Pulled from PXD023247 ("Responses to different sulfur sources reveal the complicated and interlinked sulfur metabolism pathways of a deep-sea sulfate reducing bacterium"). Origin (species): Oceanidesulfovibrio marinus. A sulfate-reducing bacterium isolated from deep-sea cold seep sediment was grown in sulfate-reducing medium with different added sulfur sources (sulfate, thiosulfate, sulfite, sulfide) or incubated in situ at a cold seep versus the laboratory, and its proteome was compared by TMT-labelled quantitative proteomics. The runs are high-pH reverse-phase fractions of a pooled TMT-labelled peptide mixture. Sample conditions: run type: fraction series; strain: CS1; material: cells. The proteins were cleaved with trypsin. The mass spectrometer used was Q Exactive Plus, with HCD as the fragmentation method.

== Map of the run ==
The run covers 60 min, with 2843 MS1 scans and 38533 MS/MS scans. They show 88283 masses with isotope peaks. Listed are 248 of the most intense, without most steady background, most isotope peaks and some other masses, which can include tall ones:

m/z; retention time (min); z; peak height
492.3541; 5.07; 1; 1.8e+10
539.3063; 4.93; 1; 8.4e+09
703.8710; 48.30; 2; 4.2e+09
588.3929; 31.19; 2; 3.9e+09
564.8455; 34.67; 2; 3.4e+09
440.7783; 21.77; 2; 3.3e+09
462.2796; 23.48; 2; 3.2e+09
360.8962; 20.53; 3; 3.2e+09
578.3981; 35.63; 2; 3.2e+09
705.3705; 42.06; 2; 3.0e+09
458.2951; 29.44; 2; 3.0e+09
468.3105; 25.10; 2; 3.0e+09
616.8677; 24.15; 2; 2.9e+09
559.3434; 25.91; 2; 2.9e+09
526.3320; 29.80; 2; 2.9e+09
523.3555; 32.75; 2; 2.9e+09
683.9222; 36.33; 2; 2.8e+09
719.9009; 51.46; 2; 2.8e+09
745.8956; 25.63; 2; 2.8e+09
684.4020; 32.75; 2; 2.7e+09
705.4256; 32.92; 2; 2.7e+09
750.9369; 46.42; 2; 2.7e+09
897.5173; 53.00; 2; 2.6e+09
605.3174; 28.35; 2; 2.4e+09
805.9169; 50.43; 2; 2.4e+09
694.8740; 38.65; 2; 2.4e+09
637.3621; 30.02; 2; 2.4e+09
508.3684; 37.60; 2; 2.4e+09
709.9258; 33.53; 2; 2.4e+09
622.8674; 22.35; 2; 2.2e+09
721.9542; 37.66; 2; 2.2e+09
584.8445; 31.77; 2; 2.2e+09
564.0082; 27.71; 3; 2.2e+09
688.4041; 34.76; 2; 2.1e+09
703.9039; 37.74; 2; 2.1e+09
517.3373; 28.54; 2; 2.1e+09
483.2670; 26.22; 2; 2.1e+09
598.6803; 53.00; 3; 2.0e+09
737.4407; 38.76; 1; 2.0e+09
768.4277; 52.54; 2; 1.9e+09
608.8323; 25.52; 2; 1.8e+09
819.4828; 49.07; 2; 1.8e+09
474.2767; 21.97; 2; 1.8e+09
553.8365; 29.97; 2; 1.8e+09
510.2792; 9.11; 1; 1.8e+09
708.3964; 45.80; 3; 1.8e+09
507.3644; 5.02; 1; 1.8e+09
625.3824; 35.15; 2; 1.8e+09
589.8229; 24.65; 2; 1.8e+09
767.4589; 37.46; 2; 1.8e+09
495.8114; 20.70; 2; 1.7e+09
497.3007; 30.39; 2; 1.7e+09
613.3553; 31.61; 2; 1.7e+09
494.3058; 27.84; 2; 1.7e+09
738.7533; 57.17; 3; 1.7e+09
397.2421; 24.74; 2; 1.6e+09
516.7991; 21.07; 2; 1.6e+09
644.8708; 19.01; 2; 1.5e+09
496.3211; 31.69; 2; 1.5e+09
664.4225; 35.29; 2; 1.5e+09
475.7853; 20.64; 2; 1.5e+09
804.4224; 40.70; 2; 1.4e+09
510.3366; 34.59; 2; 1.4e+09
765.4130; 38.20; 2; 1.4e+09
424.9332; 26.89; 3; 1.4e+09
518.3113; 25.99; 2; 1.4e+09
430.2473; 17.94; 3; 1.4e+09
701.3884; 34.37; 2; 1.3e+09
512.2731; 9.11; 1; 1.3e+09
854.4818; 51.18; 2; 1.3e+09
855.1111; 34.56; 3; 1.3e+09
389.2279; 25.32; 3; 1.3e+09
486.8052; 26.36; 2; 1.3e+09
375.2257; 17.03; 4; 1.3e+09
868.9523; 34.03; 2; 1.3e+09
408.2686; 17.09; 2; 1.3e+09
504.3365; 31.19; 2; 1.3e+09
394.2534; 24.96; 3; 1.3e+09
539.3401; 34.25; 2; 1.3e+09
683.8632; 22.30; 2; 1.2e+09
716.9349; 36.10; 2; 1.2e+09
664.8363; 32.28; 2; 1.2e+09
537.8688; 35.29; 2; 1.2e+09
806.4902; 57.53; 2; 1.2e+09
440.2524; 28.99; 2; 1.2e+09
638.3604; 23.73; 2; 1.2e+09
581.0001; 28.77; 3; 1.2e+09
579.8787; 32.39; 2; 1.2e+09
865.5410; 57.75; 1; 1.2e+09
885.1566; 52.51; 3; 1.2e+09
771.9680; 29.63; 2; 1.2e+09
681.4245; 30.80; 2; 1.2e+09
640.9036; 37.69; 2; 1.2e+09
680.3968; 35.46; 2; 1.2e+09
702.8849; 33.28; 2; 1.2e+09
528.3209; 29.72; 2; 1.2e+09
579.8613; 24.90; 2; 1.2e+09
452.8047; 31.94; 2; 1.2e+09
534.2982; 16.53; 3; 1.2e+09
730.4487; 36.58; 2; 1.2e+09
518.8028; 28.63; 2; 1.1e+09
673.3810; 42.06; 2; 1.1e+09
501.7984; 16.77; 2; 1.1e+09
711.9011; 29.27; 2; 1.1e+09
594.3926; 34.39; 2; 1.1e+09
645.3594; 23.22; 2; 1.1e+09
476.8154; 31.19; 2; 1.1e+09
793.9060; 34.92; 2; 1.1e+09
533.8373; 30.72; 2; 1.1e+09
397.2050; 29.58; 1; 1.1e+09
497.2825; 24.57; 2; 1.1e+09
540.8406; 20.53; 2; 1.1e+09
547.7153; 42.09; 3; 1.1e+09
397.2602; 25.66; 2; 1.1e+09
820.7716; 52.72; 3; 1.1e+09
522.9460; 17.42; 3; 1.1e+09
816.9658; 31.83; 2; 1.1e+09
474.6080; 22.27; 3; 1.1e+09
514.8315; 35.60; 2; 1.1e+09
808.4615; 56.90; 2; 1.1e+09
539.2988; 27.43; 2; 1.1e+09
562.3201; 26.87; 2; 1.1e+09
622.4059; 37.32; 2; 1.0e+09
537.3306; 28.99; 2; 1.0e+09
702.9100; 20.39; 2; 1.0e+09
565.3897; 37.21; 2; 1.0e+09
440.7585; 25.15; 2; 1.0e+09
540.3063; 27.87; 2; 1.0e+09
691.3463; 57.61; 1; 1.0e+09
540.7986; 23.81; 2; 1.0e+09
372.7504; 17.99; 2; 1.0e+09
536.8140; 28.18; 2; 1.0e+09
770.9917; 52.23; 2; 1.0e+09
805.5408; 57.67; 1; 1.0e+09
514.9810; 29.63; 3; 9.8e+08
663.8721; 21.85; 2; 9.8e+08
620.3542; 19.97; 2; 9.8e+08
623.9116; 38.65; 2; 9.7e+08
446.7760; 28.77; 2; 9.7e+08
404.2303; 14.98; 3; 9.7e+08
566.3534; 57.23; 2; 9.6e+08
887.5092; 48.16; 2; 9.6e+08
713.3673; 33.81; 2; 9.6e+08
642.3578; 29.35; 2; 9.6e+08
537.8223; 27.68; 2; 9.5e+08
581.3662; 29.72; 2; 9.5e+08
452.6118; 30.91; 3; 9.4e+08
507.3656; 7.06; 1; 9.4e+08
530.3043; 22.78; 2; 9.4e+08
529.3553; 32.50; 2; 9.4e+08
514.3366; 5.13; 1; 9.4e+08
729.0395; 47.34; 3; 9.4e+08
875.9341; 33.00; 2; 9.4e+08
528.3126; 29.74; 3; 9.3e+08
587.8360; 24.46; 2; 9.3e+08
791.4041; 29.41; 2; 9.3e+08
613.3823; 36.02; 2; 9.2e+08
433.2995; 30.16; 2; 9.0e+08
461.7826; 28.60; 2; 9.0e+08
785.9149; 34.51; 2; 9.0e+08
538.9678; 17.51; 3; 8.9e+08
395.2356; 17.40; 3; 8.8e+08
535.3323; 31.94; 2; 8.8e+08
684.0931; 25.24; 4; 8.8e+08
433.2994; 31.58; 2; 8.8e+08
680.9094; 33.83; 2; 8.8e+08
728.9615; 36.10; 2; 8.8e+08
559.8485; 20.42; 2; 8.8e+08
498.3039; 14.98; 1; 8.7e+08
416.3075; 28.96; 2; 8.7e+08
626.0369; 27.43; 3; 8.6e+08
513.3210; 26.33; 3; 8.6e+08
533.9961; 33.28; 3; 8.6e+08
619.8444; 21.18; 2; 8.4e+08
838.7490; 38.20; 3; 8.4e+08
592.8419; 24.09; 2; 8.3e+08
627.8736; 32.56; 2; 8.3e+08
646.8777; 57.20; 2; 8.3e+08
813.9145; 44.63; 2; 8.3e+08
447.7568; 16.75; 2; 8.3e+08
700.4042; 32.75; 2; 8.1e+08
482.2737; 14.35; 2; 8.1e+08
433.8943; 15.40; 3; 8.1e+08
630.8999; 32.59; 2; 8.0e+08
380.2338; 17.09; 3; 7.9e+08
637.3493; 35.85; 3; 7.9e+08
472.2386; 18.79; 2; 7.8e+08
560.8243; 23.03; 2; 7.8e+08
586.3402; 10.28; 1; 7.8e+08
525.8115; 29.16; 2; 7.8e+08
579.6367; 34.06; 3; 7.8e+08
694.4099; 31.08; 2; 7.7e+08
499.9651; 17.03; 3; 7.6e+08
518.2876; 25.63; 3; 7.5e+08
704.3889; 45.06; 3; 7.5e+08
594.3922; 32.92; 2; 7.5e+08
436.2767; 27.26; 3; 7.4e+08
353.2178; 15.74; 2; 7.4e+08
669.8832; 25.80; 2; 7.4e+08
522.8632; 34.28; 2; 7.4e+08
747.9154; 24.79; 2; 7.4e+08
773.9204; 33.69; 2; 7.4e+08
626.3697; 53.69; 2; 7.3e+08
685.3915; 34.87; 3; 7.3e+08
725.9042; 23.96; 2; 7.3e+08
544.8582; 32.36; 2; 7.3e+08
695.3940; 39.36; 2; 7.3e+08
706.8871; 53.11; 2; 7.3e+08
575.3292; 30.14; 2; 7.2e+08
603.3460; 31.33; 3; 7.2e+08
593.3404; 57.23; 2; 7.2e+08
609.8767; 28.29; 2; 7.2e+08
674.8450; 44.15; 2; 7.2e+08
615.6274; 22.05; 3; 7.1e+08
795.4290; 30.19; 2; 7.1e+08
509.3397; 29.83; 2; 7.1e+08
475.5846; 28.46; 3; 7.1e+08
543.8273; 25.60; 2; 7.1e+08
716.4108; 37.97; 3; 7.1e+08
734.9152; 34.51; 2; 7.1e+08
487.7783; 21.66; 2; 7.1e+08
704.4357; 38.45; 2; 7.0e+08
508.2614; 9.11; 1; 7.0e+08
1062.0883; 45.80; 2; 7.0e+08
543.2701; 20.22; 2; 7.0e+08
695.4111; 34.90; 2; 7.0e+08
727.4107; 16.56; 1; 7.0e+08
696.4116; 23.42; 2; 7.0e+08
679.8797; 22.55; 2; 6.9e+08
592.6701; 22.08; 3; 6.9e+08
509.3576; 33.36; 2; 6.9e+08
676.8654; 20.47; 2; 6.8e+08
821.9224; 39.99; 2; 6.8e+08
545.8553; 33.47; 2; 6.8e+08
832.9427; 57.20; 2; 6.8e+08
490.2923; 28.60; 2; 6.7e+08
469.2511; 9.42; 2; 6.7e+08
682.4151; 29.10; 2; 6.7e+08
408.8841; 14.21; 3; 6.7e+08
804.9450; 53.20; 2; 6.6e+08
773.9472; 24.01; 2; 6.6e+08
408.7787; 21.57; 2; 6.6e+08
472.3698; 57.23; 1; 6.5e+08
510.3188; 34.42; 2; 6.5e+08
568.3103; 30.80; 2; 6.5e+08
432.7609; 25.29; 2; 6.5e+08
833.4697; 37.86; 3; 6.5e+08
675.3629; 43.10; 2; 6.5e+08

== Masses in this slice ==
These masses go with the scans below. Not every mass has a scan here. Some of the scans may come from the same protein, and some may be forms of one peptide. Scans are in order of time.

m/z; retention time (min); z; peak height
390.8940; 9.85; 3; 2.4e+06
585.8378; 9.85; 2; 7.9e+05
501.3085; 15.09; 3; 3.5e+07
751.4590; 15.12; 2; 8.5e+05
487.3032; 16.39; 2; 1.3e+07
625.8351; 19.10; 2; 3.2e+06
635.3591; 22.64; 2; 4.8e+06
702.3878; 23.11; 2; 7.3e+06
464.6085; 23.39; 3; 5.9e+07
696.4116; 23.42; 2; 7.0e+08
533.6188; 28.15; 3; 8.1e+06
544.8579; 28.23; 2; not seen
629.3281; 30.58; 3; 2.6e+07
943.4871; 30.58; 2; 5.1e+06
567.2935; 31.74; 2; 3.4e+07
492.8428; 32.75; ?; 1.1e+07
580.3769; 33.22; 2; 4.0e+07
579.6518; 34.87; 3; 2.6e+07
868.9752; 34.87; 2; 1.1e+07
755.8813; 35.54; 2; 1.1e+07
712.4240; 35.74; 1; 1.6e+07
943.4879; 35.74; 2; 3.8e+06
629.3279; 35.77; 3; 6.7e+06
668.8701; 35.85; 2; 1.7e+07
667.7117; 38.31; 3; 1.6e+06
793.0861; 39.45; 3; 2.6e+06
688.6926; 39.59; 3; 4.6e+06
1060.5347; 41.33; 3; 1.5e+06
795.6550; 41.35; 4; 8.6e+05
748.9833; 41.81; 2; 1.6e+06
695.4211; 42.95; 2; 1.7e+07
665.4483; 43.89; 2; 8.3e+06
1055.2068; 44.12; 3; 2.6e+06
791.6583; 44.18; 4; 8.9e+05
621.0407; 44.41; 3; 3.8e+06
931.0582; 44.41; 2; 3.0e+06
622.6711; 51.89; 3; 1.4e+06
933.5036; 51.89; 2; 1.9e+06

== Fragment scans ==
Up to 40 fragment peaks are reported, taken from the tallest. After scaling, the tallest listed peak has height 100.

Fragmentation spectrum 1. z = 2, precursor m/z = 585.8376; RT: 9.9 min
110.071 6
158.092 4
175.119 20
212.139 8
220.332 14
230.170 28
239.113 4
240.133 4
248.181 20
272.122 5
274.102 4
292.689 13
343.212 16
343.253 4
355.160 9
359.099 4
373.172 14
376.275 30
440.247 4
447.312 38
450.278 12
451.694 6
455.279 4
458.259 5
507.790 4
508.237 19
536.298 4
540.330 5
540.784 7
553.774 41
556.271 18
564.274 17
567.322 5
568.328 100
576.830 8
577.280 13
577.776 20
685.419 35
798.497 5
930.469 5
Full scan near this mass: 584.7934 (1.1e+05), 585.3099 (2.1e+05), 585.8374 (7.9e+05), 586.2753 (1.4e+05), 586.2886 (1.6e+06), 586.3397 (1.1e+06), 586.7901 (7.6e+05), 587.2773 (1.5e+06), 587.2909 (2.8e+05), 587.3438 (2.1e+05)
First choice: VGDTITHAK[TMT6plex], probability 99%
Assignments:
110.071	imm(H)
230.170	tag ion
272.122	b(3)+
274.102	int(GDT)
343.212	y(4)++
355.160	b(4)-H2O+
373.172	b(4)+
376.275	y(1)+
447.312	y(2)+
450.278	y(6)++
507.790	y(7)++
536.298	y(8)++
576.830	precursor-H2O++
685.419	y(4)+
798.497	y(5)+

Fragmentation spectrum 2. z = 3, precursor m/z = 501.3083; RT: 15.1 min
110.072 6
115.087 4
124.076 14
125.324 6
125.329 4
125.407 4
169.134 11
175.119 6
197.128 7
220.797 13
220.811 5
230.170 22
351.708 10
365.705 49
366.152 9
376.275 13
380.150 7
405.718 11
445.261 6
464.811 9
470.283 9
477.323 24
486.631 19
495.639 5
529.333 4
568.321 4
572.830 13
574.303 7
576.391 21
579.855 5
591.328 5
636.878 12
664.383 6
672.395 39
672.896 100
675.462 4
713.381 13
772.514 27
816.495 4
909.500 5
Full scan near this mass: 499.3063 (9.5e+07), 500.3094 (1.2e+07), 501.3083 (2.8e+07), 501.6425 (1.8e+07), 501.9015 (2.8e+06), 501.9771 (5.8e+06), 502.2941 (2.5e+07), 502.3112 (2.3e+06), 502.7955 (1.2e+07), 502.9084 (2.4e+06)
First choice: [TMT6plex]-NTERPVVTK[TMT6plex], probability 99%
Assignments:
230.170	tag ion
365.705	b(4)++
376.275	y(1)+
405.718	b(5)-NH3++
445.261	b(2)+
464.811	y(6)++
477.323	y(2)+
529.333	y(7)++
574.303	b(3)+
576.391	y(3)+
579.855	y(8)++
675.462	y(4)+
713.381	b(4)-NH3+
772.514	y(5)+
909.500	b(6)-NH3+

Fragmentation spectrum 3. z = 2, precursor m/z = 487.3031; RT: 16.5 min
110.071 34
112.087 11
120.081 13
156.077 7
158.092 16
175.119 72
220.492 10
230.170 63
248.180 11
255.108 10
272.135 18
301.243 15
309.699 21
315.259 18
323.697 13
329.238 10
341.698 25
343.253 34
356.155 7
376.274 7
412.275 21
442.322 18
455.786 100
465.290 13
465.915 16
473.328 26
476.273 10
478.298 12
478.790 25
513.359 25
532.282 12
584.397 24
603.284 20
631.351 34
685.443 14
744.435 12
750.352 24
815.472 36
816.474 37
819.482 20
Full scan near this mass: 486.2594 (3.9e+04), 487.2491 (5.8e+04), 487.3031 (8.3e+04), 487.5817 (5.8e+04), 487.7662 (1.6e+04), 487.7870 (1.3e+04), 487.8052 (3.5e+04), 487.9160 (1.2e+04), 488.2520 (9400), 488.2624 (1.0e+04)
First choice: [TMT6plex]-LVAATNR, probability 50%; alternatively [TMT6plex]-IVAATNR, probability 50%
The I/L forms fit the peaks equally well.
Assignments, assuming the first:
112.087	imm(R-NH3)
158.092	y(1)-NH3+
175.119	y(1)+
230.170	tag ion
272.135	y(2)-NH3+
315.259	a(1)+
343.253	b(1)+
442.322	b(2)+
478.298	precursor-H2O++
478.790	precursor-NH3++
513.359	b(3)+
532.282	y(5)+
584.397	b(4)+
631.351	y(6)+
685.443	b(5)+

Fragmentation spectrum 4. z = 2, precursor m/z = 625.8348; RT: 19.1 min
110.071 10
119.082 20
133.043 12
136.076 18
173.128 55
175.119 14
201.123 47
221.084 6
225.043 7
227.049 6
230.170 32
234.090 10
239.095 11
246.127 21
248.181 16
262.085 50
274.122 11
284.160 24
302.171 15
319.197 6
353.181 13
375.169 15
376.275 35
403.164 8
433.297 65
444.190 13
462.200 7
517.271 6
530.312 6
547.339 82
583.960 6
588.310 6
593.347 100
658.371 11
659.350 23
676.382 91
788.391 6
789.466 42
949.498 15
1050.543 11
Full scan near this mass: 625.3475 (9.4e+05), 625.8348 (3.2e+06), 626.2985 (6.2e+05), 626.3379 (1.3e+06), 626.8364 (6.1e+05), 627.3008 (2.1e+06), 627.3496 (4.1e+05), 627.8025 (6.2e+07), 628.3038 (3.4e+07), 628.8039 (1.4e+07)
First choice: SITC[Carbamidomethyl]LENGK[TMT6plex], probability 99%
Assignments:
133.043	imm(C(cam))
173.128	a(2)+
201.123	b(2)+
230.170	tag ion
234.090	int(TC[Carbamidomethyl]-CO)
246.127	int(C[Carbamidomethyl]L-CO)
262.085	int(TC[Carbamidomethyl])
274.122	int(C[Carbamidomethyl]L)
284.160	b(3)-H2O+
302.171	b(3)+
375.169	int(ITC[Carbamidomethyl])
376.275	y(1)+
403.164	int(C[Carbamidomethyl]LE)
433.297	y(2)+
444.190	b(4)-H2O+
462.200	b(4)+
530.312	y(3)-NH3+
547.339	y(3)+
658.371	y(4)-H2O+
659.350	y(4)-NH3+
676.382	y(4)+
789.466	y(5)+
949.498	y(6)+
1050.543	y(7)+

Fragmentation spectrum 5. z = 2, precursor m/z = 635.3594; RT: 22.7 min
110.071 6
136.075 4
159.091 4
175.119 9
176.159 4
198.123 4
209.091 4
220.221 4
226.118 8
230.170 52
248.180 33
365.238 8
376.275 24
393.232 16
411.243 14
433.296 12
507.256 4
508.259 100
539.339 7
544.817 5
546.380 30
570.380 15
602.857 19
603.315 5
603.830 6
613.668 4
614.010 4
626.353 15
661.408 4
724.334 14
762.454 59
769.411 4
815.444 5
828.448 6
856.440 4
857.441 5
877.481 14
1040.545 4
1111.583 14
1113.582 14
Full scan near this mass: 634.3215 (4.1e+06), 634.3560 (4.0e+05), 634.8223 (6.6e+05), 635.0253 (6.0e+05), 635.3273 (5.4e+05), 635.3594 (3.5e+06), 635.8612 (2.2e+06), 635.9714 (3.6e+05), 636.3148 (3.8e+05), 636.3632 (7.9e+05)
First choice: [TMT6plex]-YN[Deamidated]TDIGK[TMT6plex], probability 99%
Assignments:
136.075	imm(Y)
230.170	tag ion
365.238	a(1)+
376.275	y(1)+
393.232	b(1)+
433.296	y(2)+
508.259	b(2)+
546.380	y(3)+
626.353	precursor-H2O++
661.408	y(4)+
724.334	b(4)+
762.454	y(5)+
877.481	y(6)+

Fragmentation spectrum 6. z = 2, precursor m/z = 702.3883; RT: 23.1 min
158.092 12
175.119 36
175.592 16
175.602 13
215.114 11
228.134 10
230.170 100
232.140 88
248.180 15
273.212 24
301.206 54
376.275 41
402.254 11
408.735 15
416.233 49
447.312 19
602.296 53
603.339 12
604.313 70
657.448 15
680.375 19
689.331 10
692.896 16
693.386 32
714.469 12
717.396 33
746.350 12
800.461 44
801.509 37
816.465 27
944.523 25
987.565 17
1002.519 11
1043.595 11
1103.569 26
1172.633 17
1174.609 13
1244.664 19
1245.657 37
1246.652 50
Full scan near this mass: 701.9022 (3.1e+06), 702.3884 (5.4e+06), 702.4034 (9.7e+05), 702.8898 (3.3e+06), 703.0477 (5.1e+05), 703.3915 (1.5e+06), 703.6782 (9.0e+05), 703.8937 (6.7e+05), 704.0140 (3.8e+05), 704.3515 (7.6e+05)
First choice: [TMT6plex]-ATSDIVQVEGR, probability 99%
Assignments:
158.092	y(1)-NH3+
175.119	y(1)+
215.114	y(2)-NH3+
228.134	int(VQ)
230.170	tag ion
232.140	y(2)+
273.212	a(1)+
301.206	b(1)+
402.254	b(2)+
604.313	b(4)+
693.386	precursor-H2O++
717.396	b(5)+
800.461	y(7)+
816.465	b(6)+
944.523	b(7)+
1002.519	y(9)+
1043.595	b(8)+
1103.569	y(10)+
1172.633	b(9)+

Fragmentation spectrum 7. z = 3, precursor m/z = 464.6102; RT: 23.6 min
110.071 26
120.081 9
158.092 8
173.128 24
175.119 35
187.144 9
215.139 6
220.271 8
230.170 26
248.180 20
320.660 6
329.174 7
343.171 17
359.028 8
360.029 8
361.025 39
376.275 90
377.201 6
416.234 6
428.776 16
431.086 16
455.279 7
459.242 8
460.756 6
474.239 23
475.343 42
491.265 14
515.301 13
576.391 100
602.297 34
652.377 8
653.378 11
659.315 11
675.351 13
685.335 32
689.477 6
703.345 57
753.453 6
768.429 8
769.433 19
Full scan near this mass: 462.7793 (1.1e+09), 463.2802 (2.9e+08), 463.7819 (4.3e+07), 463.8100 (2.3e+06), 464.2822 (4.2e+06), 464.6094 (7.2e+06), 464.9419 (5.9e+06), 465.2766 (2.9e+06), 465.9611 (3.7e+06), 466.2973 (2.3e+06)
First choice: [TMT6plex]-EDQTITVK[TMT6plex], probability 99%
Assignments:
187.144	int(TI-CO)
215.139	int(TI)
230.170	tag ion
376.275	y(1)+
474.239	b(2)+
475.343	y(2)+
576.391	y(3)+
602.297	b(3)+
675.351	a(4)+
685.335	b(4)-H2O+
689.477	y(4)+
703.345	b(4)+

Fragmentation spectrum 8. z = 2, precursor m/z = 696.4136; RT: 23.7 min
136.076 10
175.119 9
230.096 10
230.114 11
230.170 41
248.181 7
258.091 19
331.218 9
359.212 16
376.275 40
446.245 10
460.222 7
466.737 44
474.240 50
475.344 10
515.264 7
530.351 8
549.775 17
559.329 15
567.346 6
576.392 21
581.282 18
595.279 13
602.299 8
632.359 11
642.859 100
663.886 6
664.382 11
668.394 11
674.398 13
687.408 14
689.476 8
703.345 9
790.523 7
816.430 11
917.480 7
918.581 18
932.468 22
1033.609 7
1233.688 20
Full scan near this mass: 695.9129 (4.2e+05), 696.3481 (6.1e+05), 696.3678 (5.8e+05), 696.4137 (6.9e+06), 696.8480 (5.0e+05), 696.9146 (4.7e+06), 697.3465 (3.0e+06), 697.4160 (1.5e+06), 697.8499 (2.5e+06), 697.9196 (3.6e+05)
Same neutral mass as scan 7, in a different charge state and at about the same time. Recurring here: that scan's b(2)+, b(3)+, b(4)+, y(1)+, y(2)+, y(3)+ and y(4)+.
First choice: [TMT6plex]-EDQTITVK[TMT6plex], probability 99%
Assignments:
230.170	tag ion
331.218	a(1)+
359.212	b(1)+
376.275	y(1)+
446.245	a(2)+
474.240	b(2)+
475.344	y(2)+
576.392	y(3)+
602.299	b(3)+
687.408	precursor-H2O++
689.476	y(4)+
703.345	b(4)+
790.523	y(5)+
816.430	b(5)+
917.480	b(6)+
918.581	y(6)+
1033.609	y(7)+

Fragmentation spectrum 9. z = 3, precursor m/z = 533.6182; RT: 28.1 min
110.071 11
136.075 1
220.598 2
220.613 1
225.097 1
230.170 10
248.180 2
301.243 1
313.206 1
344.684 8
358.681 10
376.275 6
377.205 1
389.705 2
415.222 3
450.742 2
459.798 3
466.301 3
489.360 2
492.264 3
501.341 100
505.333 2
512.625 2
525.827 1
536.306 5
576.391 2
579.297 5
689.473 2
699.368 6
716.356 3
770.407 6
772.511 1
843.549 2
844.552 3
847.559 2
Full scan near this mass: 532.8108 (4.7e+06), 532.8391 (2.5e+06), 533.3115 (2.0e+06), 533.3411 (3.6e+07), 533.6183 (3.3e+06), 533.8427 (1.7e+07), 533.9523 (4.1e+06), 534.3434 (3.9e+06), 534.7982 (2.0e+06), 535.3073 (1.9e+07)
First choice: [TMT6plex]-FDSHLAYC[Carbamidomethyl]K[TMT6plex], probability 99%
Assignments:
110.071	imm(H)
136.075	imm(Y)
230.170	tag ion
358.681	b(4)++
376.275	y(1)+
415.222	b(5)++
450.742	b(6)++
492.264	b(2)+
536.306	y(2)+
579.297	b(3)+
699.368	y(3)+
716.356	b(4)+
770.407	y(4)+

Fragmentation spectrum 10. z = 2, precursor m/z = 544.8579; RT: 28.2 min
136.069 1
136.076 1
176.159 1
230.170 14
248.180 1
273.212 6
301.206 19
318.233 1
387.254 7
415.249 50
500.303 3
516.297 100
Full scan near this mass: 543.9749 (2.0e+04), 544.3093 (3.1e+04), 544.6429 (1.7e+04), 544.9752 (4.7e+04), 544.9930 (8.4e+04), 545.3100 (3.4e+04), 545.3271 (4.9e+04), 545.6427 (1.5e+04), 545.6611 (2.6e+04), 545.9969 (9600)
First choice: no peptide assigned

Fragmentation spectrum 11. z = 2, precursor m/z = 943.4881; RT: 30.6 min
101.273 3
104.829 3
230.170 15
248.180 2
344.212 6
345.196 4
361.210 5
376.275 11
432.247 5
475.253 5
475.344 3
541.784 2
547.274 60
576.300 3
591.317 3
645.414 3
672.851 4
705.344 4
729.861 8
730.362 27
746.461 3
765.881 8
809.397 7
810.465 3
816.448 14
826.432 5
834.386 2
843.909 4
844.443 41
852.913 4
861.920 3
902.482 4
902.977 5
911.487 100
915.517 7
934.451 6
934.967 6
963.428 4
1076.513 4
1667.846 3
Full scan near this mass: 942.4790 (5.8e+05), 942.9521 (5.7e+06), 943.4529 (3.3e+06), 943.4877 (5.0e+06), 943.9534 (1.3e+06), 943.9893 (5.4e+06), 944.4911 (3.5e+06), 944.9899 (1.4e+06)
First choice: [TMT6plex]-NMTEEEITSM[Oxidation]VK[TMT6plex], probability 90%
Assignments:
230.170	tag ion
344.212	b(1)+
376.275	y(1)+
475.253	b(2)+
475.344	y(2)+
576.300	b(3)+
591.317	y(8)++
645.414	y(4)-CH4SO+
705.344	b(4)+
746.461	y(5)-CH4SO+
810.465	y(5)+
834.386	b(5)+
911.487	precursor-CH4SO++
934.967	precursor-NH3++
963.428	b(6)+
1076.513	b(7)+

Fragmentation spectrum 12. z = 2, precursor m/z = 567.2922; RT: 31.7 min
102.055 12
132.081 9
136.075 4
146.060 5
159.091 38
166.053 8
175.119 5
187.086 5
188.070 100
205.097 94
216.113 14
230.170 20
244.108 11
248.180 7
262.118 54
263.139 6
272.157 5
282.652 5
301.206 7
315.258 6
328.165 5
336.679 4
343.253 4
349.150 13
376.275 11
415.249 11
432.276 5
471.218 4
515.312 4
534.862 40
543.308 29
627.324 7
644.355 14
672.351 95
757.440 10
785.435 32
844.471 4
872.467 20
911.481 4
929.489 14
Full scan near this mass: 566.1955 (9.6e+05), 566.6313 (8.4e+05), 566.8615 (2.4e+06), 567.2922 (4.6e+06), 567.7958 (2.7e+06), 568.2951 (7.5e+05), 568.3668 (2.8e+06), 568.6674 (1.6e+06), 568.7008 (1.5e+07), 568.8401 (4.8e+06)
First choice: [TMT6plex]-ANQEISGW, probability 99%
Assignments:
102.055	imm(E)
159.091	imm(W)
187.086	y(1)-H2O+
205.097	y(1)+
230.170	tag ion
244.108	y(2)-H2O+
262.118	y(2)+
301.206	b(1)+
349.150	y(3)+
415.249	b(2)+
515.312	a(3)+
543.308	b(3)+
644.355	a(4)+
672.351	b(4)+
757.440	a(5)+
785.435	b(5)+
844.471	a(6)+
872.467	b(6)+
911.481	b(7)-H2O+
929.489	b(7)+

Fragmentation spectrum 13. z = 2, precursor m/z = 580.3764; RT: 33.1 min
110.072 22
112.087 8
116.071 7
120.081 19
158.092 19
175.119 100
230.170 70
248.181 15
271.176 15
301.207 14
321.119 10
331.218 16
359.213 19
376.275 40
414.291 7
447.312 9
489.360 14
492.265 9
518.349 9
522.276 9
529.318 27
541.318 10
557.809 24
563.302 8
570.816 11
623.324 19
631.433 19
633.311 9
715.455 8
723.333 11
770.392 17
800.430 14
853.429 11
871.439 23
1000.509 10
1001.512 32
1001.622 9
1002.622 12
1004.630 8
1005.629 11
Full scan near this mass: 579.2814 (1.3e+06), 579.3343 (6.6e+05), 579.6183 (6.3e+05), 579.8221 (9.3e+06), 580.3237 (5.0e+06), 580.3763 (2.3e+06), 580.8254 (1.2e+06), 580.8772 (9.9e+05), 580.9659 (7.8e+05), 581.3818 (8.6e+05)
First choice: [TMT6plex]-ALDLAAK[TMT6plex], probability 99%
Assignments:
230.170	tag ion
301.207	b(1)+
376.275	y(1)+
414.291	b(2)+
447.312	y(2)+
518.349	y(3)+
529.318	b(3)+
631.433	y(4)+
Looks chimeric with: [TMT6plex]-EYTFTLR/2 at m/z 579.82, with y(1)+ 175.119, b(2)+ 522.276, b(3)+ 623.324, b(4)+ 770.392, y(6)+ 800.430, b(5)+ 871.439

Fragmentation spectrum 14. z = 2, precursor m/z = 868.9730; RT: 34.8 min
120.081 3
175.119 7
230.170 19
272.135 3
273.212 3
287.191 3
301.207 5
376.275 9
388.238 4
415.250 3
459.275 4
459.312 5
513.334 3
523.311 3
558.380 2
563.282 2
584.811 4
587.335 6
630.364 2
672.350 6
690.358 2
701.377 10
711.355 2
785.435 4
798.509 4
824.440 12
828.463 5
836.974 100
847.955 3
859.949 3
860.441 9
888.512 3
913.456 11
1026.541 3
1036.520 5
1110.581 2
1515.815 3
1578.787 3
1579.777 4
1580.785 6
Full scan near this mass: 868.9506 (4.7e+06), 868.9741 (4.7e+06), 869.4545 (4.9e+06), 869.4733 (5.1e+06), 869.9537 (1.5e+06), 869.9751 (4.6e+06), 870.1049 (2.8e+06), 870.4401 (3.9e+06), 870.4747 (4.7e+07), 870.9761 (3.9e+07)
Against scan 12, this peptide measures about 603.36 Da heavier. The peaks in common include that scan's b(1)+, b(2)+, b(4)+ and b(5)+.
First choice: [TMT6plex]-ANQEISGWVM[Oxidation]K[TMT6plex], probability 90%
Assignments:
230.170	tag ion
273.212	a(1)+
301.207	b(1)+
376.275	y(1)+
415.250	b(2)+
459.312	y(2)-CH4SO+
523.311	y(2)+
558.380	y(3)-CH4SO+
672.350	b(4)+
785.435	b(5)+
836.974	precursor-CH4SO++
888.512	y(6)-CH4SO+
Looks chimeric with: [TMT6plex]-GTAQNPDIFFQNR/2 at m/z 868.95, with y(1)+ 175.119, b(2)+ 388.238, b(3)+ 459.275, b(4)+ 587.335, b(5)+ 701.377, y(5)+ 711.355, y(6)+ 824.440, b(7)+ 913.456, b(8)+ 1026.541, y(8)+ 1036.520

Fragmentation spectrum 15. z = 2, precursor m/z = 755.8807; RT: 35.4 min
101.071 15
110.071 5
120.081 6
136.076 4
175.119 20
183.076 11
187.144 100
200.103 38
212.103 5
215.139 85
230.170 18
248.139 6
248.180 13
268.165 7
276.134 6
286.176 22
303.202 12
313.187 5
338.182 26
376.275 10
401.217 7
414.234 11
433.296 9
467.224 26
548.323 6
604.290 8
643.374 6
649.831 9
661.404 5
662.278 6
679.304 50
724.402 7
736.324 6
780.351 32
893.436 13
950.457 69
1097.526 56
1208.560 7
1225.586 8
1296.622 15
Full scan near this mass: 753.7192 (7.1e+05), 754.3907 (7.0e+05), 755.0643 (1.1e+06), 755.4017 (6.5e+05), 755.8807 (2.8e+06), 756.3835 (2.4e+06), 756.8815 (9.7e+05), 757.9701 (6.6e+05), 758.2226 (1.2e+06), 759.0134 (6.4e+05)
First choice: TLAQFGLTPDEYR, probability 99%
Assignments:
101.071	imm(Q)
120.081	imm(F)
136.076	imm(Y)
175.119	y(1)+
187.144	a(2)+
200.103	int(AQ)
215.139	b(2)+
248.139	int(QF-CO)
268.165	b(3)-H2O+
276.134	int(QF)
286.176	b(3)+
313.187	int(LAQ)
338.182	y(2)+
414.234	b(4)+
467.224	y(3)+
604.290	y(10)-H2O++
662.278	y(5)-NH3+
679.304	y(5)+
780.351	y(6)+
893.436	y(7)+
950.457	y(8)+
1097.526	y(9)+
1208.560	y(10)-NH3+
1225.586	y(10)+
1296.622	y(11)+

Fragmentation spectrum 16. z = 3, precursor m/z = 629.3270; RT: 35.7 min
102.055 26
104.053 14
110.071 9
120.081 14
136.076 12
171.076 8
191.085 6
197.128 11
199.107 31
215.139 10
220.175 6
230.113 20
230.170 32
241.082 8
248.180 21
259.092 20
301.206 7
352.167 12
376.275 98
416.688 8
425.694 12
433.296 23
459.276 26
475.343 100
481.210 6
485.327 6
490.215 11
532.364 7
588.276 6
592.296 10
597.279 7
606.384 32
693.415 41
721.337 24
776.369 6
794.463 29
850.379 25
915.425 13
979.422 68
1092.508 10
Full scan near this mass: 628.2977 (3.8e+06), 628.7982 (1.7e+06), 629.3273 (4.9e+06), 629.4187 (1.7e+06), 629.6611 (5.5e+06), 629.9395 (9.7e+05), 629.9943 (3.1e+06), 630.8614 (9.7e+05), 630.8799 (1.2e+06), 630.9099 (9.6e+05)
First choice: [TMT6plex]-NM[Oxidation]TEEEITSMVK[TMT6plex], probability 99%
Assignments:
102.055	imm(E)
104.053	imm(M)
197.128	int(IT-H2O)
215.139	int(IT)
230.170	tag ion
241.082	int(EE-H2O)
259.092	int(EE)
376.275	y(1)+
475.343	y(2)+
592.296	b(3)+
606.384	y(3)+
693.415	y(4)+
721.337	b(4)+
794.463	y(5)+
850.379	b(5)+
915.425	b(6)-CH4SO+
979.422	b(6)+
1092.508	b(7)+

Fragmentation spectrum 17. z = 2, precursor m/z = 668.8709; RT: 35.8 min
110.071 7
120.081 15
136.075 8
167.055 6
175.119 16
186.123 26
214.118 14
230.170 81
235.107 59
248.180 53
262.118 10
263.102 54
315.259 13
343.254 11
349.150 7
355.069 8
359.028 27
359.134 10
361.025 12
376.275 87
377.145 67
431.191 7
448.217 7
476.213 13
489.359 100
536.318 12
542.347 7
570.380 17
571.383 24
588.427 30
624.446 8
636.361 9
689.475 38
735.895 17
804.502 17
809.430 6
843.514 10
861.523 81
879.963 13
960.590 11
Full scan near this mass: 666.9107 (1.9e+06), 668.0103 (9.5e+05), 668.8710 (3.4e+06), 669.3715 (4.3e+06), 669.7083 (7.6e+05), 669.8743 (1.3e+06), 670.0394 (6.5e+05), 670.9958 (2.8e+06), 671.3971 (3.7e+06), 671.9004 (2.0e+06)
First choice: DFNVGDTVIK[TMT6plex], probability 99%
Assignments:
120.081	imm(F)
186.123	int(NV-CO)
214.118	int(NV)
230.170	tag ion
235.107	a(2)+
262.118	int(FN)
263.102	b(2)+
349.150	a(3)+
359.134	b(3)-H2O+
376.275	y(1)+
377.145	b(3)+
448.217	a(4)+
476.213	b(4)+
489.359	y(2)+
588.427	y(3)+
689.475	y(4)+
804.502	y(5)+
843.514	y(6)-H2O+
861.523	y(6)+
960.590	y(7)+

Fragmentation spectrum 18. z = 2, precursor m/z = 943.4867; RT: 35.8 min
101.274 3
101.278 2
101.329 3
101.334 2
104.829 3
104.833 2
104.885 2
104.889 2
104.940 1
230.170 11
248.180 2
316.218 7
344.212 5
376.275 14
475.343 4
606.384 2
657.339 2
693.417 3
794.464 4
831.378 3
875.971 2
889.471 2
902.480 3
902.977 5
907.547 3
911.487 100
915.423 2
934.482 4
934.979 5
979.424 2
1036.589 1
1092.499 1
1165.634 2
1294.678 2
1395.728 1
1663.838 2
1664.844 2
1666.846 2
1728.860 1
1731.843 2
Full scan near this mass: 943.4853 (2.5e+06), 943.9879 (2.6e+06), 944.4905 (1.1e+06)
The same neutral mass as scan 16, in a different charge state and at about the same time. Shared peaks include that scan's b(6)+, b(7)+, y(1)+, y(2)+, y(3)+, y(4)+ and y(5)+.
First choice: [TMT6plex]-NM[Oxidation]TEEEITSMVK[TMT6plex], probability 99%
Assignments:
230.170	tag ion
316.218	a(1)+
344.212	b(1)+
376.275	y(1)+
475.343	y(2)+
606.384	y(3)+
657.339	b(4)-CH4SO+
693.417	y(4)+
794.464	y(5)+
907.547	y(6)+
911.487	precursor-CH4SO++
915.423	b(6)-CH4SO+
934.482	precursor-H2O++
934.979	precursor-NH3++
979.424	b(6)+
1036.589	y(7)+
1092.499	b(7)+
1165.634	y(8)+
1294.678	y(9)+
1395.728	y(10)+

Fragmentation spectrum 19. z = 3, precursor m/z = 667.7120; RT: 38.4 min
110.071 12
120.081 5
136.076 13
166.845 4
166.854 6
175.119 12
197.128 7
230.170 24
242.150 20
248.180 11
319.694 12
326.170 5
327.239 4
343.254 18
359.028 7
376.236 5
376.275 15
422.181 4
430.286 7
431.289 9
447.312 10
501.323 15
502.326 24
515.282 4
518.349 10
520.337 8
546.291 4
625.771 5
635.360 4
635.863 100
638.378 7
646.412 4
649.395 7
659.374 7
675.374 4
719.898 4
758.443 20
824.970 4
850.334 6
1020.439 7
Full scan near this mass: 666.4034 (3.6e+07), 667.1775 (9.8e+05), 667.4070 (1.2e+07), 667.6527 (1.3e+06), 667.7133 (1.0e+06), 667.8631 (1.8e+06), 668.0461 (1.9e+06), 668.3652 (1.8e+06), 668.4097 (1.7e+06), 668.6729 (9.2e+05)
First choice: [TMT6plex]-ANMLVPVENSAQAAK[TMT6plex], probability 95%
Assignments:
230.170	tag ion
326.170	int(PVE)
376.275	y(1)+
430.286	y(2)-NH3+
447.312	y(2)+
501.323	y(3)-NH3+
515.282	y(8)-H2O++
518.349	y(3)+
546.291	b(3)+
646.412	y(4)+
659.374	b(4)+
758.443	b(5)+

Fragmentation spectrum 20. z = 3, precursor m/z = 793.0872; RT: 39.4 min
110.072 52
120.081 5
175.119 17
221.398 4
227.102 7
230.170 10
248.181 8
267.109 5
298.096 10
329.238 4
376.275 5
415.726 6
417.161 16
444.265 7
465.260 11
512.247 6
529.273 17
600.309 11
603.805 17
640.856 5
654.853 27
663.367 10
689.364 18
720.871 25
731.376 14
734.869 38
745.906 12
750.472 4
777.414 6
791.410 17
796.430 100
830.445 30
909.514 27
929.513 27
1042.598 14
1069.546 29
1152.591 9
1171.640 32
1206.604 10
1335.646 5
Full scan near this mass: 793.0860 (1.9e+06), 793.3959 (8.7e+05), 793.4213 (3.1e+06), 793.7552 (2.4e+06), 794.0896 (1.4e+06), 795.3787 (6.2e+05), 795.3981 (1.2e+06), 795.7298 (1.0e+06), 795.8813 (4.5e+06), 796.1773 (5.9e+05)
First choice: [TMT6plex]-VDETGVVLEHC[Carbamidomethyl]LPVAPQER, probability 99%
Assignments:
110.072	imm(H)
175.119	y(1)+
230.170	tag ion
267.109	int(EH)
298.096	int(HC[Carbamidomethyl])
329.238	b(1)+
444.265	b(2)+
512.247	y(4)-NH3+
529.273	y(4)+
600.309	y(5)+
603.805	y(10)++
654.853	b(10)++
731.376	b(5)+
734.869	b(11)++
791.410	b(12)++
796.430	y(7)+
830.445	b(6)+
909.514	y(8)+
929.513	b(7)+
1042.598	b(8)+
1069.546	y(9)+
1171.640	b(9)+
1206.604	y(10)+
1335.646	y(11)+

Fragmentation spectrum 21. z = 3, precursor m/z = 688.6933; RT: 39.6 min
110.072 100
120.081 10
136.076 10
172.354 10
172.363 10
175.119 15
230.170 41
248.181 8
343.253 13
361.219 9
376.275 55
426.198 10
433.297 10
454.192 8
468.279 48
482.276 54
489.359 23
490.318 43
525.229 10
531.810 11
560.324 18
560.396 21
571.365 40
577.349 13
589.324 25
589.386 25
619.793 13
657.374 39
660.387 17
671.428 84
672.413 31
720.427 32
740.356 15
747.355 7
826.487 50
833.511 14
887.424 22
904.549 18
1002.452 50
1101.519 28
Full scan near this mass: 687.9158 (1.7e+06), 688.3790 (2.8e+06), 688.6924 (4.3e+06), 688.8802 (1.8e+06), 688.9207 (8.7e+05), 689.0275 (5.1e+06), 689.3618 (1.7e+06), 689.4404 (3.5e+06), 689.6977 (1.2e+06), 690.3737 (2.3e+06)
First choice: [TMT6plex]-LIDTPGHVDFSYEVSR, probability 99%
Assignments:
110.072	imm(H)
120.081	imm(F)
136.076	imm(Y)
175.119	y(1)+
230.170	tag ion
343.253	b(1)+
361.219	y(3)+
482.276	b(7)++
531.810	b(8)++
571.365	b(3)+
589.324	b(9)++
619.793	y(10)++
672.413	b(4)+
740.356	y(6)+
747.355	y(13)++
826.487	b(6)+
887.424	y(7)+
1002.452	y(8)+
1101.519	y(9)+

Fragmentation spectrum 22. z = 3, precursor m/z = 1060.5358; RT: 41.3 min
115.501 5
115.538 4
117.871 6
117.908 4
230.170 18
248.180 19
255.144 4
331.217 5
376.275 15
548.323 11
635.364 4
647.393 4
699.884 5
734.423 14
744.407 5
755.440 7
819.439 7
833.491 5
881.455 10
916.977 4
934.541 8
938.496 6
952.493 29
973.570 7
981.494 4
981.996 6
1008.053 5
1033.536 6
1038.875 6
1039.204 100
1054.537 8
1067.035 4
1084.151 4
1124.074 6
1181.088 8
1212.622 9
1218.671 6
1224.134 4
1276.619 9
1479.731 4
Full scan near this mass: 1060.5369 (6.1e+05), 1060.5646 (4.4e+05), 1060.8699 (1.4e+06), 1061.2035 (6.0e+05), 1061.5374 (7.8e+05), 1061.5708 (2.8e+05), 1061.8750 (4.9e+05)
First choice: [TMT6plex]-TTC[Carbamidomethyl]FNC[Carbamidomethyl]ITGVYK[TMT6plex]PTSGDIM[Oxidation]LSSPR, probability 60%
Assignments:
230.170	tag ion
255.144	y(2)-NH3+
331.217	b(1)+
755.440	y(7)-CH4SO+
819.439	y(7)+
952.493	b(12)++
1039.204	precursor-CH4SO+++
1054.537	precursor-H2O+++
1181.088	b(17)++
1212.622	y(12)-CH4SO+
1276.619	y(12)+

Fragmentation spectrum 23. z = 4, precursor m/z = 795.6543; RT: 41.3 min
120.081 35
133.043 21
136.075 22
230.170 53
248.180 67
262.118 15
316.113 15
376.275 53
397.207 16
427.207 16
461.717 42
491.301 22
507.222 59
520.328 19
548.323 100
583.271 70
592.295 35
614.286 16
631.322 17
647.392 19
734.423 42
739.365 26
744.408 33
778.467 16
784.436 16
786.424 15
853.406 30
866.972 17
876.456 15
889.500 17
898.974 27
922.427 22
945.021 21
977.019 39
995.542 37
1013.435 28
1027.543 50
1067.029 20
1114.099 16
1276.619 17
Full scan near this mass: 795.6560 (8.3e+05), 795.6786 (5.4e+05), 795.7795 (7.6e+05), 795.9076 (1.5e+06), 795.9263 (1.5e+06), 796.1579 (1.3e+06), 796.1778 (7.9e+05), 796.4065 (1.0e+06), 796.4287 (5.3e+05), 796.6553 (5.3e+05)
First choice: [TMT6plex]-TTC[Carbamidomethyl]FNC[Carbamidomethyl]ITGVYK[TMT6plex]PTSGDIM[Oxidation]LSSPR, probability 90%
Assignments:
120.081	imm(F)
133.043	imm(C(cam))
136.075	imm(Y)
230.170	tag ion
592.295	b(3)+
739.365	b(4)+
853.406	b(5)+
866.972	y(14)-CH4SO++
898.974	y(14)++
945.021	y(16)-CH4SO++
977.019	y(16)++
995.542	y(17)-CH4SO++
1013.435	b(6)+
1027.543	y(17)++
1276.619	y(12)+

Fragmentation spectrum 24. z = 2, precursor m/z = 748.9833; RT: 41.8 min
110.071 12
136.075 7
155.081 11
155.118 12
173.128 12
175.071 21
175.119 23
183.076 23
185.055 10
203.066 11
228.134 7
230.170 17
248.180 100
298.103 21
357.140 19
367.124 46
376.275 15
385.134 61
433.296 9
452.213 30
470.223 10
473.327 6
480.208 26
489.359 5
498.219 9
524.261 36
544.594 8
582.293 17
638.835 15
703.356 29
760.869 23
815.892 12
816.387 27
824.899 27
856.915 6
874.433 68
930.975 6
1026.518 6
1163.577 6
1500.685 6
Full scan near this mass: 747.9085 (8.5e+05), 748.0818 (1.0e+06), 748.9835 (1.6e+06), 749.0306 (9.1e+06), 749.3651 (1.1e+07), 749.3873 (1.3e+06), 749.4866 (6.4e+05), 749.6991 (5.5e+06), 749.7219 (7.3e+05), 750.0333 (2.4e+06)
First choice: [TMT6plex]-AGALAAGPGLLK[TMT6plex], probability 45%
Assignments:
230.170	tag ion
376.275	y(1)+
489.359	y(2)+

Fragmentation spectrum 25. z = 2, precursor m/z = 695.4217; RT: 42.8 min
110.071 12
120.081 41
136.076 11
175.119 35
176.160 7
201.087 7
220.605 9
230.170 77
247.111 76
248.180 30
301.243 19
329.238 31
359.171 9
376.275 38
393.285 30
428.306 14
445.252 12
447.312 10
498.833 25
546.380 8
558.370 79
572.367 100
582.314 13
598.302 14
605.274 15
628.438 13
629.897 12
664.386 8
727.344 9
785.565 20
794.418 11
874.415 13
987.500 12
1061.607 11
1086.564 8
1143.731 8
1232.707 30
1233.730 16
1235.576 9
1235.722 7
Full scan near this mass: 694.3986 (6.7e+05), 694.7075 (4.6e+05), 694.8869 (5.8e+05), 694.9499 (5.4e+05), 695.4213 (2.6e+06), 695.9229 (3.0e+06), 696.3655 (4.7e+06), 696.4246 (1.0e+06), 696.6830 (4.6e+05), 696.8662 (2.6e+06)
First choice: [TMT6plex]-VVK[TMT6plex]PGGFPM, probability 95%
Assignments:
120.081	imm(F)
230.170	tag ion
247.111	y(2)+
301.243	a(1)+
329.238	b(1)+
359.171	int(PGGF)
428.306	b(2)+
498.833	b(6)++
572.367	b(7)++
605.274	y(6)+
785.565	b(3)+
1061.607	y(8)+
1143.731	b(7)+

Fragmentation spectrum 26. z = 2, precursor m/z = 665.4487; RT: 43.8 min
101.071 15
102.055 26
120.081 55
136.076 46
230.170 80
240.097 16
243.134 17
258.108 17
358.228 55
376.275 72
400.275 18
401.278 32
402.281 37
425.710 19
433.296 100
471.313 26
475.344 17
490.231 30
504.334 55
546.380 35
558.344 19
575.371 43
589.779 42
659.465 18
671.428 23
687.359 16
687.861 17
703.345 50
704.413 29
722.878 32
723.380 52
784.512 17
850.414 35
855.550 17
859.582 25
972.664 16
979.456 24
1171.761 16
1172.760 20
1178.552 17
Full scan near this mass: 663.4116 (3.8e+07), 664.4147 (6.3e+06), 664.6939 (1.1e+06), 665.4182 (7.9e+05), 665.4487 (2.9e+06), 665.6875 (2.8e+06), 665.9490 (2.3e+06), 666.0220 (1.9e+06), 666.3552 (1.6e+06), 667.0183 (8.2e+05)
First choice: [TMT6plex]-QISLIAVK[TMT6plex], probability 99%
Assignments:
101.071	imm(Q)
230.170	tag ion
358.228	b(1)+
376.275	y(1)+
471.313	b(2)+
475.344	y(2)+
546.380	y(3)+
558.344	b(3)+
659.465	y(4)+
671.428	b(4)+
784.512	b(5)+
855.550	b(6)+
859.582	y(6)+
972.664	y(7)+

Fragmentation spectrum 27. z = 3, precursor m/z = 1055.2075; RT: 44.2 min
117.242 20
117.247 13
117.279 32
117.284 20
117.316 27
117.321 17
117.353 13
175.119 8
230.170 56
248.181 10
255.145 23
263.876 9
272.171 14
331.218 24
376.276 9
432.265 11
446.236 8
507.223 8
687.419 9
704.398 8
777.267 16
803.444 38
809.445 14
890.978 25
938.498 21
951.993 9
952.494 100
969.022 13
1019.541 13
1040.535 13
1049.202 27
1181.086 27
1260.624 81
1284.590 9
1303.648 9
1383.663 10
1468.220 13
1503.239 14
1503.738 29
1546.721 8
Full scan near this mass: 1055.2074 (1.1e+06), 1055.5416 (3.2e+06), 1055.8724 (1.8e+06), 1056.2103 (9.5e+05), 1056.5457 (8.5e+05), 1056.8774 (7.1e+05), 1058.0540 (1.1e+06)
Compared with scan 23, this peptide measures about 15.99 Da lighter. Moved by the same mass, divided by the ion's charge: that scan's y(12)+ to 1260.624, y(14)++ to 890.978, y(16)++ to 969.022, y(17)++ to 1019.541.
First choice: [TMT6plex]-TTC[Carbamidomethyl]FNC[Carbamidomethyl]ITGVYK[TMT6plex]PTSGDIMLSSPR, probability 99%
Assignments:
175.119	y(1)+
230.170	tag ion
255.145	y(2)-NH3+
272.171	y(2)+
331.218	b(1)+
432.265	b(2)+
446.236	y(4)+
803.444	y(7)+
809.445	y(13)++
890.978	y(14)++
952.494	b(12)++
969.022	y(16)++
1019.541	y(17)++
1049.202	precursor-H2O+++
1181.086	b(17)++
1260.624	y(12)+
1284.590	b(9)+
1383.663	b(10)+
1546.721	b(11)+

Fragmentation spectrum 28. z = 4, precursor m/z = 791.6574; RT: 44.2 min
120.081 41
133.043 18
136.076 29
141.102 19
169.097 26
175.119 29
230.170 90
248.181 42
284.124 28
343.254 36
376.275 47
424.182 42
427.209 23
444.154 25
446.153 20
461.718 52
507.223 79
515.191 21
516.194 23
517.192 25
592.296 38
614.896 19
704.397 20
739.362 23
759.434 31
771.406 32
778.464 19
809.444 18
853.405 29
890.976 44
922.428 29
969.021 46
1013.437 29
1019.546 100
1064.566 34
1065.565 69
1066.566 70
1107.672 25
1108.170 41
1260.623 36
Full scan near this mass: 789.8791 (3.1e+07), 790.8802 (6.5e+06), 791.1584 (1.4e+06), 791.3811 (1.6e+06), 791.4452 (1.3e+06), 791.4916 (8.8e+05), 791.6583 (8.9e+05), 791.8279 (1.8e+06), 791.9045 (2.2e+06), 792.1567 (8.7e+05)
Same neutral mass as scan 27, at another charge and at about the same time. Recurring here: that scan's y(1)+, y(12)+, y(13)++, y(14)++, y(16)++ and y(17)++.
First choice: [TMT6plex]-TTC[Carbamidomethyl]FNC[Carbamidomethyl]ITGVYK[TMT6plex]PTSGDIMLSSPR, probability 90%
Assignments:
120.081	imm(F)
133.043	imm(C(cam))
136.076	imm(Y)
175.119	y(1)+
230.170	tag ion
592.296	b(3)+
739.362	b(4)+
809.444	y(13)++
853.405	b(5)+
890.976	y(14)++
969.021	y(16)++
1013.437	b(6)+
1019.546	y(17)++
1260.623	y(12)+

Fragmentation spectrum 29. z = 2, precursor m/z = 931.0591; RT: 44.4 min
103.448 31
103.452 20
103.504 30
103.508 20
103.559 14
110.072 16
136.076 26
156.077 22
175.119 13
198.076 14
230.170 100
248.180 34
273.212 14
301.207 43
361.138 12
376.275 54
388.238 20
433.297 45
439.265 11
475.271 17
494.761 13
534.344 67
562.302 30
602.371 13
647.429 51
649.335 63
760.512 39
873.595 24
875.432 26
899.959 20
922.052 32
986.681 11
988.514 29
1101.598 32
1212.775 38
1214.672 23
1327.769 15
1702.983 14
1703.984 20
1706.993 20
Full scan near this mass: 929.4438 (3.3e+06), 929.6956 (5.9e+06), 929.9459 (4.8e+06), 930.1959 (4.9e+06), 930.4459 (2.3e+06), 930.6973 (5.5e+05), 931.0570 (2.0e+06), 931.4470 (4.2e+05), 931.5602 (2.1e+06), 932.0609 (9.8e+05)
First choice: [TMT6plex]-ASSSSPEIIIITGK[TMT6plex], probability 99%
Assignments:
230.170	tag ion
273.212	a(1)+
301.207	b(1)+
376.275	y(1)+
388.238	b(2)+
433.297	y(2)+
475.271	b(3)+
534.344	y(3)+
562.302	b(4)+
647.429	y(4)+
649.335	b(5)+
760.512	y(5)+
873.595	y(6)+
875.432	b(7)+
922.052	precursor-H2O++
986.681	y(7)+
988.514	b(8)+
1101.598	b(9)+
1212.775	y(9)+
1214.672	b(10)+
1327.769	b(11)+

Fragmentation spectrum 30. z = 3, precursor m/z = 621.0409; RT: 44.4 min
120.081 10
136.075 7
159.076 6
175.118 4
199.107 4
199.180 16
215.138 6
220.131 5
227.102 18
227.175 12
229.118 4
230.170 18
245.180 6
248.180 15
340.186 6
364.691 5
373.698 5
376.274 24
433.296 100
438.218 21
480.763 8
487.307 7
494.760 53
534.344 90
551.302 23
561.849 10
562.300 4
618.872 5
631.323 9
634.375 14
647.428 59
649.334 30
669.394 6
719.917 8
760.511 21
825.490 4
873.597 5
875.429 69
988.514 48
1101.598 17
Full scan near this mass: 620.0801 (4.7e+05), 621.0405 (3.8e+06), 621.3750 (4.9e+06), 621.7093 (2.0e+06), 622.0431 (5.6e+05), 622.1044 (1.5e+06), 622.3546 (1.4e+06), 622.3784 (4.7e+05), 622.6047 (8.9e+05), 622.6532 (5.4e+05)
The same neutral mass as scan 29, in a different charge state and at about the same time. Shared peaks include that scan's b(8)+, b(9)+, y(1)+, y(2)+, y(3)+, y(4)+, y(5)+ and y(6)+.
First choice: [TMT6plex]-ASSSSPEIIIITGK[TMT6plex], probability 99%
Assignments:
159.076	int(TG)
199.107	int(PE-CO)
199.180	int(II-CO)
215.138	int(IT)
227.102	int(PE)
227.175	int(II)
230.170	tag ion
340.186	int(PEI)
376.274	y(1)+
433.296	y(2)+
534.344	y(3)+
562.300	b(4)+
631.323	b(5)-H2O+
647.428	y(4)+
649.334	b(5)+
760.511	y(5)+
873.597	y(6)+
875.429	b(7)+
988.514	b(8)+
1101.598	b(9)+

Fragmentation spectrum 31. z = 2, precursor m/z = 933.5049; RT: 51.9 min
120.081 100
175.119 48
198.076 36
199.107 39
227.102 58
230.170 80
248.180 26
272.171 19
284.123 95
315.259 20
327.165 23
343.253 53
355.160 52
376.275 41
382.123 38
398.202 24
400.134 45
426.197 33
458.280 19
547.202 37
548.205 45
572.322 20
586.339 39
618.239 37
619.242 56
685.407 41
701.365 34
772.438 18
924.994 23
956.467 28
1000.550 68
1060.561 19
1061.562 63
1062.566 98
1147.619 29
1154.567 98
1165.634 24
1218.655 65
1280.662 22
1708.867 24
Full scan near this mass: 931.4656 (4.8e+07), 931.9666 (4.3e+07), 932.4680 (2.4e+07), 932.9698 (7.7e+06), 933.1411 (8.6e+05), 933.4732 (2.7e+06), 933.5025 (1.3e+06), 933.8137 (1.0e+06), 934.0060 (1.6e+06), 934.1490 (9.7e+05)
First choice: [TMT6plex]-LQDDSVFATWTVVR, probability 90%
Assignments:
120.081	imm(F)
175.119	y(1)+
230.170	tag ion
315.259	a(1)+
343.253	b(1)+
586.339	b(3)+
701.365	b(4)+
924.994	precursor-NH3++
1147.619	y(10)-H2O+
1165.634	y(10)+
1280.662	y(11)+

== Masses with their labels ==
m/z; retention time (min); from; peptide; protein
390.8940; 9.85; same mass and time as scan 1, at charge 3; VGDTITHAK[TMT6plex]; lepA
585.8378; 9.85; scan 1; VGDTITHAK[TMT6plex]; lepA
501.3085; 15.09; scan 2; [TMT6plex]-NTERPVVTK[TMT6plex]; Probable membrane transporter protein (A0A6P1ZFU7)
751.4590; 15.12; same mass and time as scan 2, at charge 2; [TMT6plex]-NTERPVVTK[TMT6plex]; Probable membrane transporter protein (A0A6P1ZFU7)
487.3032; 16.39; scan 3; [TMT6plex]-LVAATNR (I or L uncertain); Sigma-54-dependent Fis family transcriptional regulator (A0A6P1ZC68)
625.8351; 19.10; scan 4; SITC[Carbamidomethyl]LENGK[TMT6plex]; Transcriptional regulator (A0A6P1ZL39)
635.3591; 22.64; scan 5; [TMT6plex]-YN[Deamidated]TDIGK[TMT6plex]; Flagellar biosynthesis protein FlgA (A0A6P1ZDE8)
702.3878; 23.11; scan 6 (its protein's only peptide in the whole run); [TMT6plex]-ATSDIVQVEGR; Nicotinate phosphoribosyltransferase (A0A6P1ZCP4) (rests on one peptide)
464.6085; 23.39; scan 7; [TMT6plex]-EDQTITVK[TMT6plex]; Flagellar biosynthesis protein FlgA (A0A6P1ZDE8)
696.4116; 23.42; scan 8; [TMT6plex]-EDQTITVK[TMT6plex]; Flagellar biosynthesis protein FlgA (A0A6P1ZDE8)
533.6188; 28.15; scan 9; [TMT6plex]-FDSHLAYC[Carbamidomethyl]K[TMT6plex]; Uncharacterized protein (A0ABX6ND38)
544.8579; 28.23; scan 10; unknown; -
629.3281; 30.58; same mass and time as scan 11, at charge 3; [TMT6plex]-NMTEEEITSM[Oxidation]VK[TMT6plex]; Transcriptional regulator (A0A6P1ZL39)
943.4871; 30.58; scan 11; [TMT6plex]-NMTEEEITSM[Oxidation]VK[TMT6plex]; Transcriptional regulator (A0A6P1ZL39)
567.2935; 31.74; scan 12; [TMT6plex]-ANQEISGW; Flagellar biosynthesis protein FlgA (A0A6P1ZDE8)
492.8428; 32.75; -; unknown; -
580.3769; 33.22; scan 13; [TMT6plex]-ALDLAAK[TMT6plex]; Sigma-54-dependent Fis family transcriptional regulator (A0A6P1ZC68)
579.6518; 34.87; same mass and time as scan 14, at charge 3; [TMT6plex]-ANQEISGWVM[Oxidation]K[TMT6plex]; Flagellar biosynthesis protein FlgA (A0A6P1ZDE8)
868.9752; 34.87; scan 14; [TMT6plex]-ANQEISGWVM[Oxidation]K[TMT6plex]; Flagellar biosynthesis protein FlgA (A0A6P1ZDE8)
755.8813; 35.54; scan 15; TLAQFGLTPDEYR; Transcriptional regulator (A0A6P1ZL39)
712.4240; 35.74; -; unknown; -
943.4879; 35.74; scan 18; [TMT6plex]-NM[Oxidation]TEEEITSMVK[TMT6plex]; Transcriptional regulator (A0A6P1ZL39)
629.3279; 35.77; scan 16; [TMT6plex]-NM[Oxidation]TEEEITSMVK[TMT6plex]; Transcriptional regulator (A0A6P1ZL39)
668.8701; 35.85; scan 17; DFNVGDTVIK[TMT6plex]; Flagellar biosynthesis protein FlgA (A0A6P1ZDE8)
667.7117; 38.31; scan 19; [TMT6plex]-ANMLVPVENSAQAAK[TMT6plex]; Na-K-Cl cotransporter (A0ABX6NL58)
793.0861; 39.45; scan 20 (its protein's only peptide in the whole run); [TMT6plex]-VDETGVVLEHC[Carbamidomethyl]LPVAPQER; sfsA (rests on one peptide)
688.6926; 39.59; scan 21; [TMT6plex]-LIDTPGHVDFSYEVSR; lepA
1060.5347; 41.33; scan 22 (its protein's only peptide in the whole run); [TMT6plex]-TTC[Carbamidomethyl]FNC[Carbamidomethyl]ITGVYK[TMT6plex]PTSGDIM[Oxidation]LSSPR (uncertain); ABC transporter ATP-binding protein (A0A6P1ZGD5), if the peptide is right (rests on one peptide)
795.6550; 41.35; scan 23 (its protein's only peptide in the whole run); [TMT6plex]-TTC[Carbamidomethyl]FNC[Carbamidomethyl]ITGVYK[TMT6plex]PTSGDIM[Oxidation]LSSPR; ABC transporter ATP-binding protein (A0A6P1ZGD5) (rests on one peptide)
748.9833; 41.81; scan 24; [TMT6plex]-AGALAAGPGLLK[TMT6plex] (only a guess); Probable membrane transporter protein (A0A6P1ZFU7), if the peptide is right
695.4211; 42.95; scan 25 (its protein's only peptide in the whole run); [TMT6plex]-VVK[TMT6plex]PGGFPM; Polysaccharide export protein (A0A6P1ZE79) (rests on one peptide)
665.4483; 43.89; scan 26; [TMT6plex]-QISLIAVK[TMT6plex]; Uncharacterized protein (A0ABX6ND38)
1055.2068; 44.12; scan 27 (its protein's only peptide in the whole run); [TMT6plex]-TTC[Carbamidomethyl]FNC[Carbamidomethyl]ITGVYK[TMT6plex]PTSGDIMLSSPR; ABC transporter ATP-binding protein (A0A6P1ZGD5) (rests on one peptide)
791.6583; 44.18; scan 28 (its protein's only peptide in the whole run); [TMT6plex]-TTC[Carbamidomethyl]FNC[Carbamidomethyl]ITGVYK[TMT6plex]PTSGDIMLSSPR; ABC transporter ATP-binding protein (A0A6P1ZGD5) (rests on one peptide)
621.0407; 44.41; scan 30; [TMT6plex]-ASSSSPEIIIITGK[TMT6plex]; Sigma-54-dependent Fis family transcriptional regulator (A0A6P1ZC68)
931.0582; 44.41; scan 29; [TMT6plex]-ASSSSPEIIIITGK[TMT6plex]; Sigma-54-dependent Fis family transcriptional regulator (A0A6P1ZC68)
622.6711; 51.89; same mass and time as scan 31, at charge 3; [TMT6plex]-LQDDSVFATWTVVR; Na-K-Cl cotransporter (A0ABX6NL58)
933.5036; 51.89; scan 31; [TMT6plex]-LQDDSVFATWTVVR; Na-K-Cl cotransporter (A0ABX6NL58)

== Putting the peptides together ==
- Scans 1 and 21: 2 peptides of Elongation factor 4 (lepA, A0A6P1ZBW1). These scans cover residues 78-93 and 273-281 of its 601 residues.
- Scans 3, 13, 29 and 30: 3 peptides of Sigma-54-dependent Fis family transcriptional regulator (DQK91_19385, A0A6P1ZC68). These scans cover residues 70-83, 151-157 and 277-283 of its 461 residues.
- Scans 4, 11, 15, 16 and 18: 3 peptides of Transcriptional regulator (DQK91_08620, A0A6P1ZL39). These scans cover residues 20-31, 64-72 and 81-93 of its 129 residues.
- Scans 5, 7, 8, 12, 14 and 17: 5 peptides of Flagellar biosynthesis protein FlgA (DQK91_14345, A0A6P1ZDE8). These scans cover residues 24-42 and 57-73 of its 94 residues.
- Scans 9 and 26: 2 peptides of Uncharacterized protein (E8L03_05950, A0ABX6ND38). These scans cover residues 20-27 and 50-58 of its 128 residues.
- Scans 19 and 31: 2 peptides of Na-K-Cl cotransporter (E8L03_18625, A0ABX6NL58). These scans cover residues 491-505 and 545-558 of its 777 residues.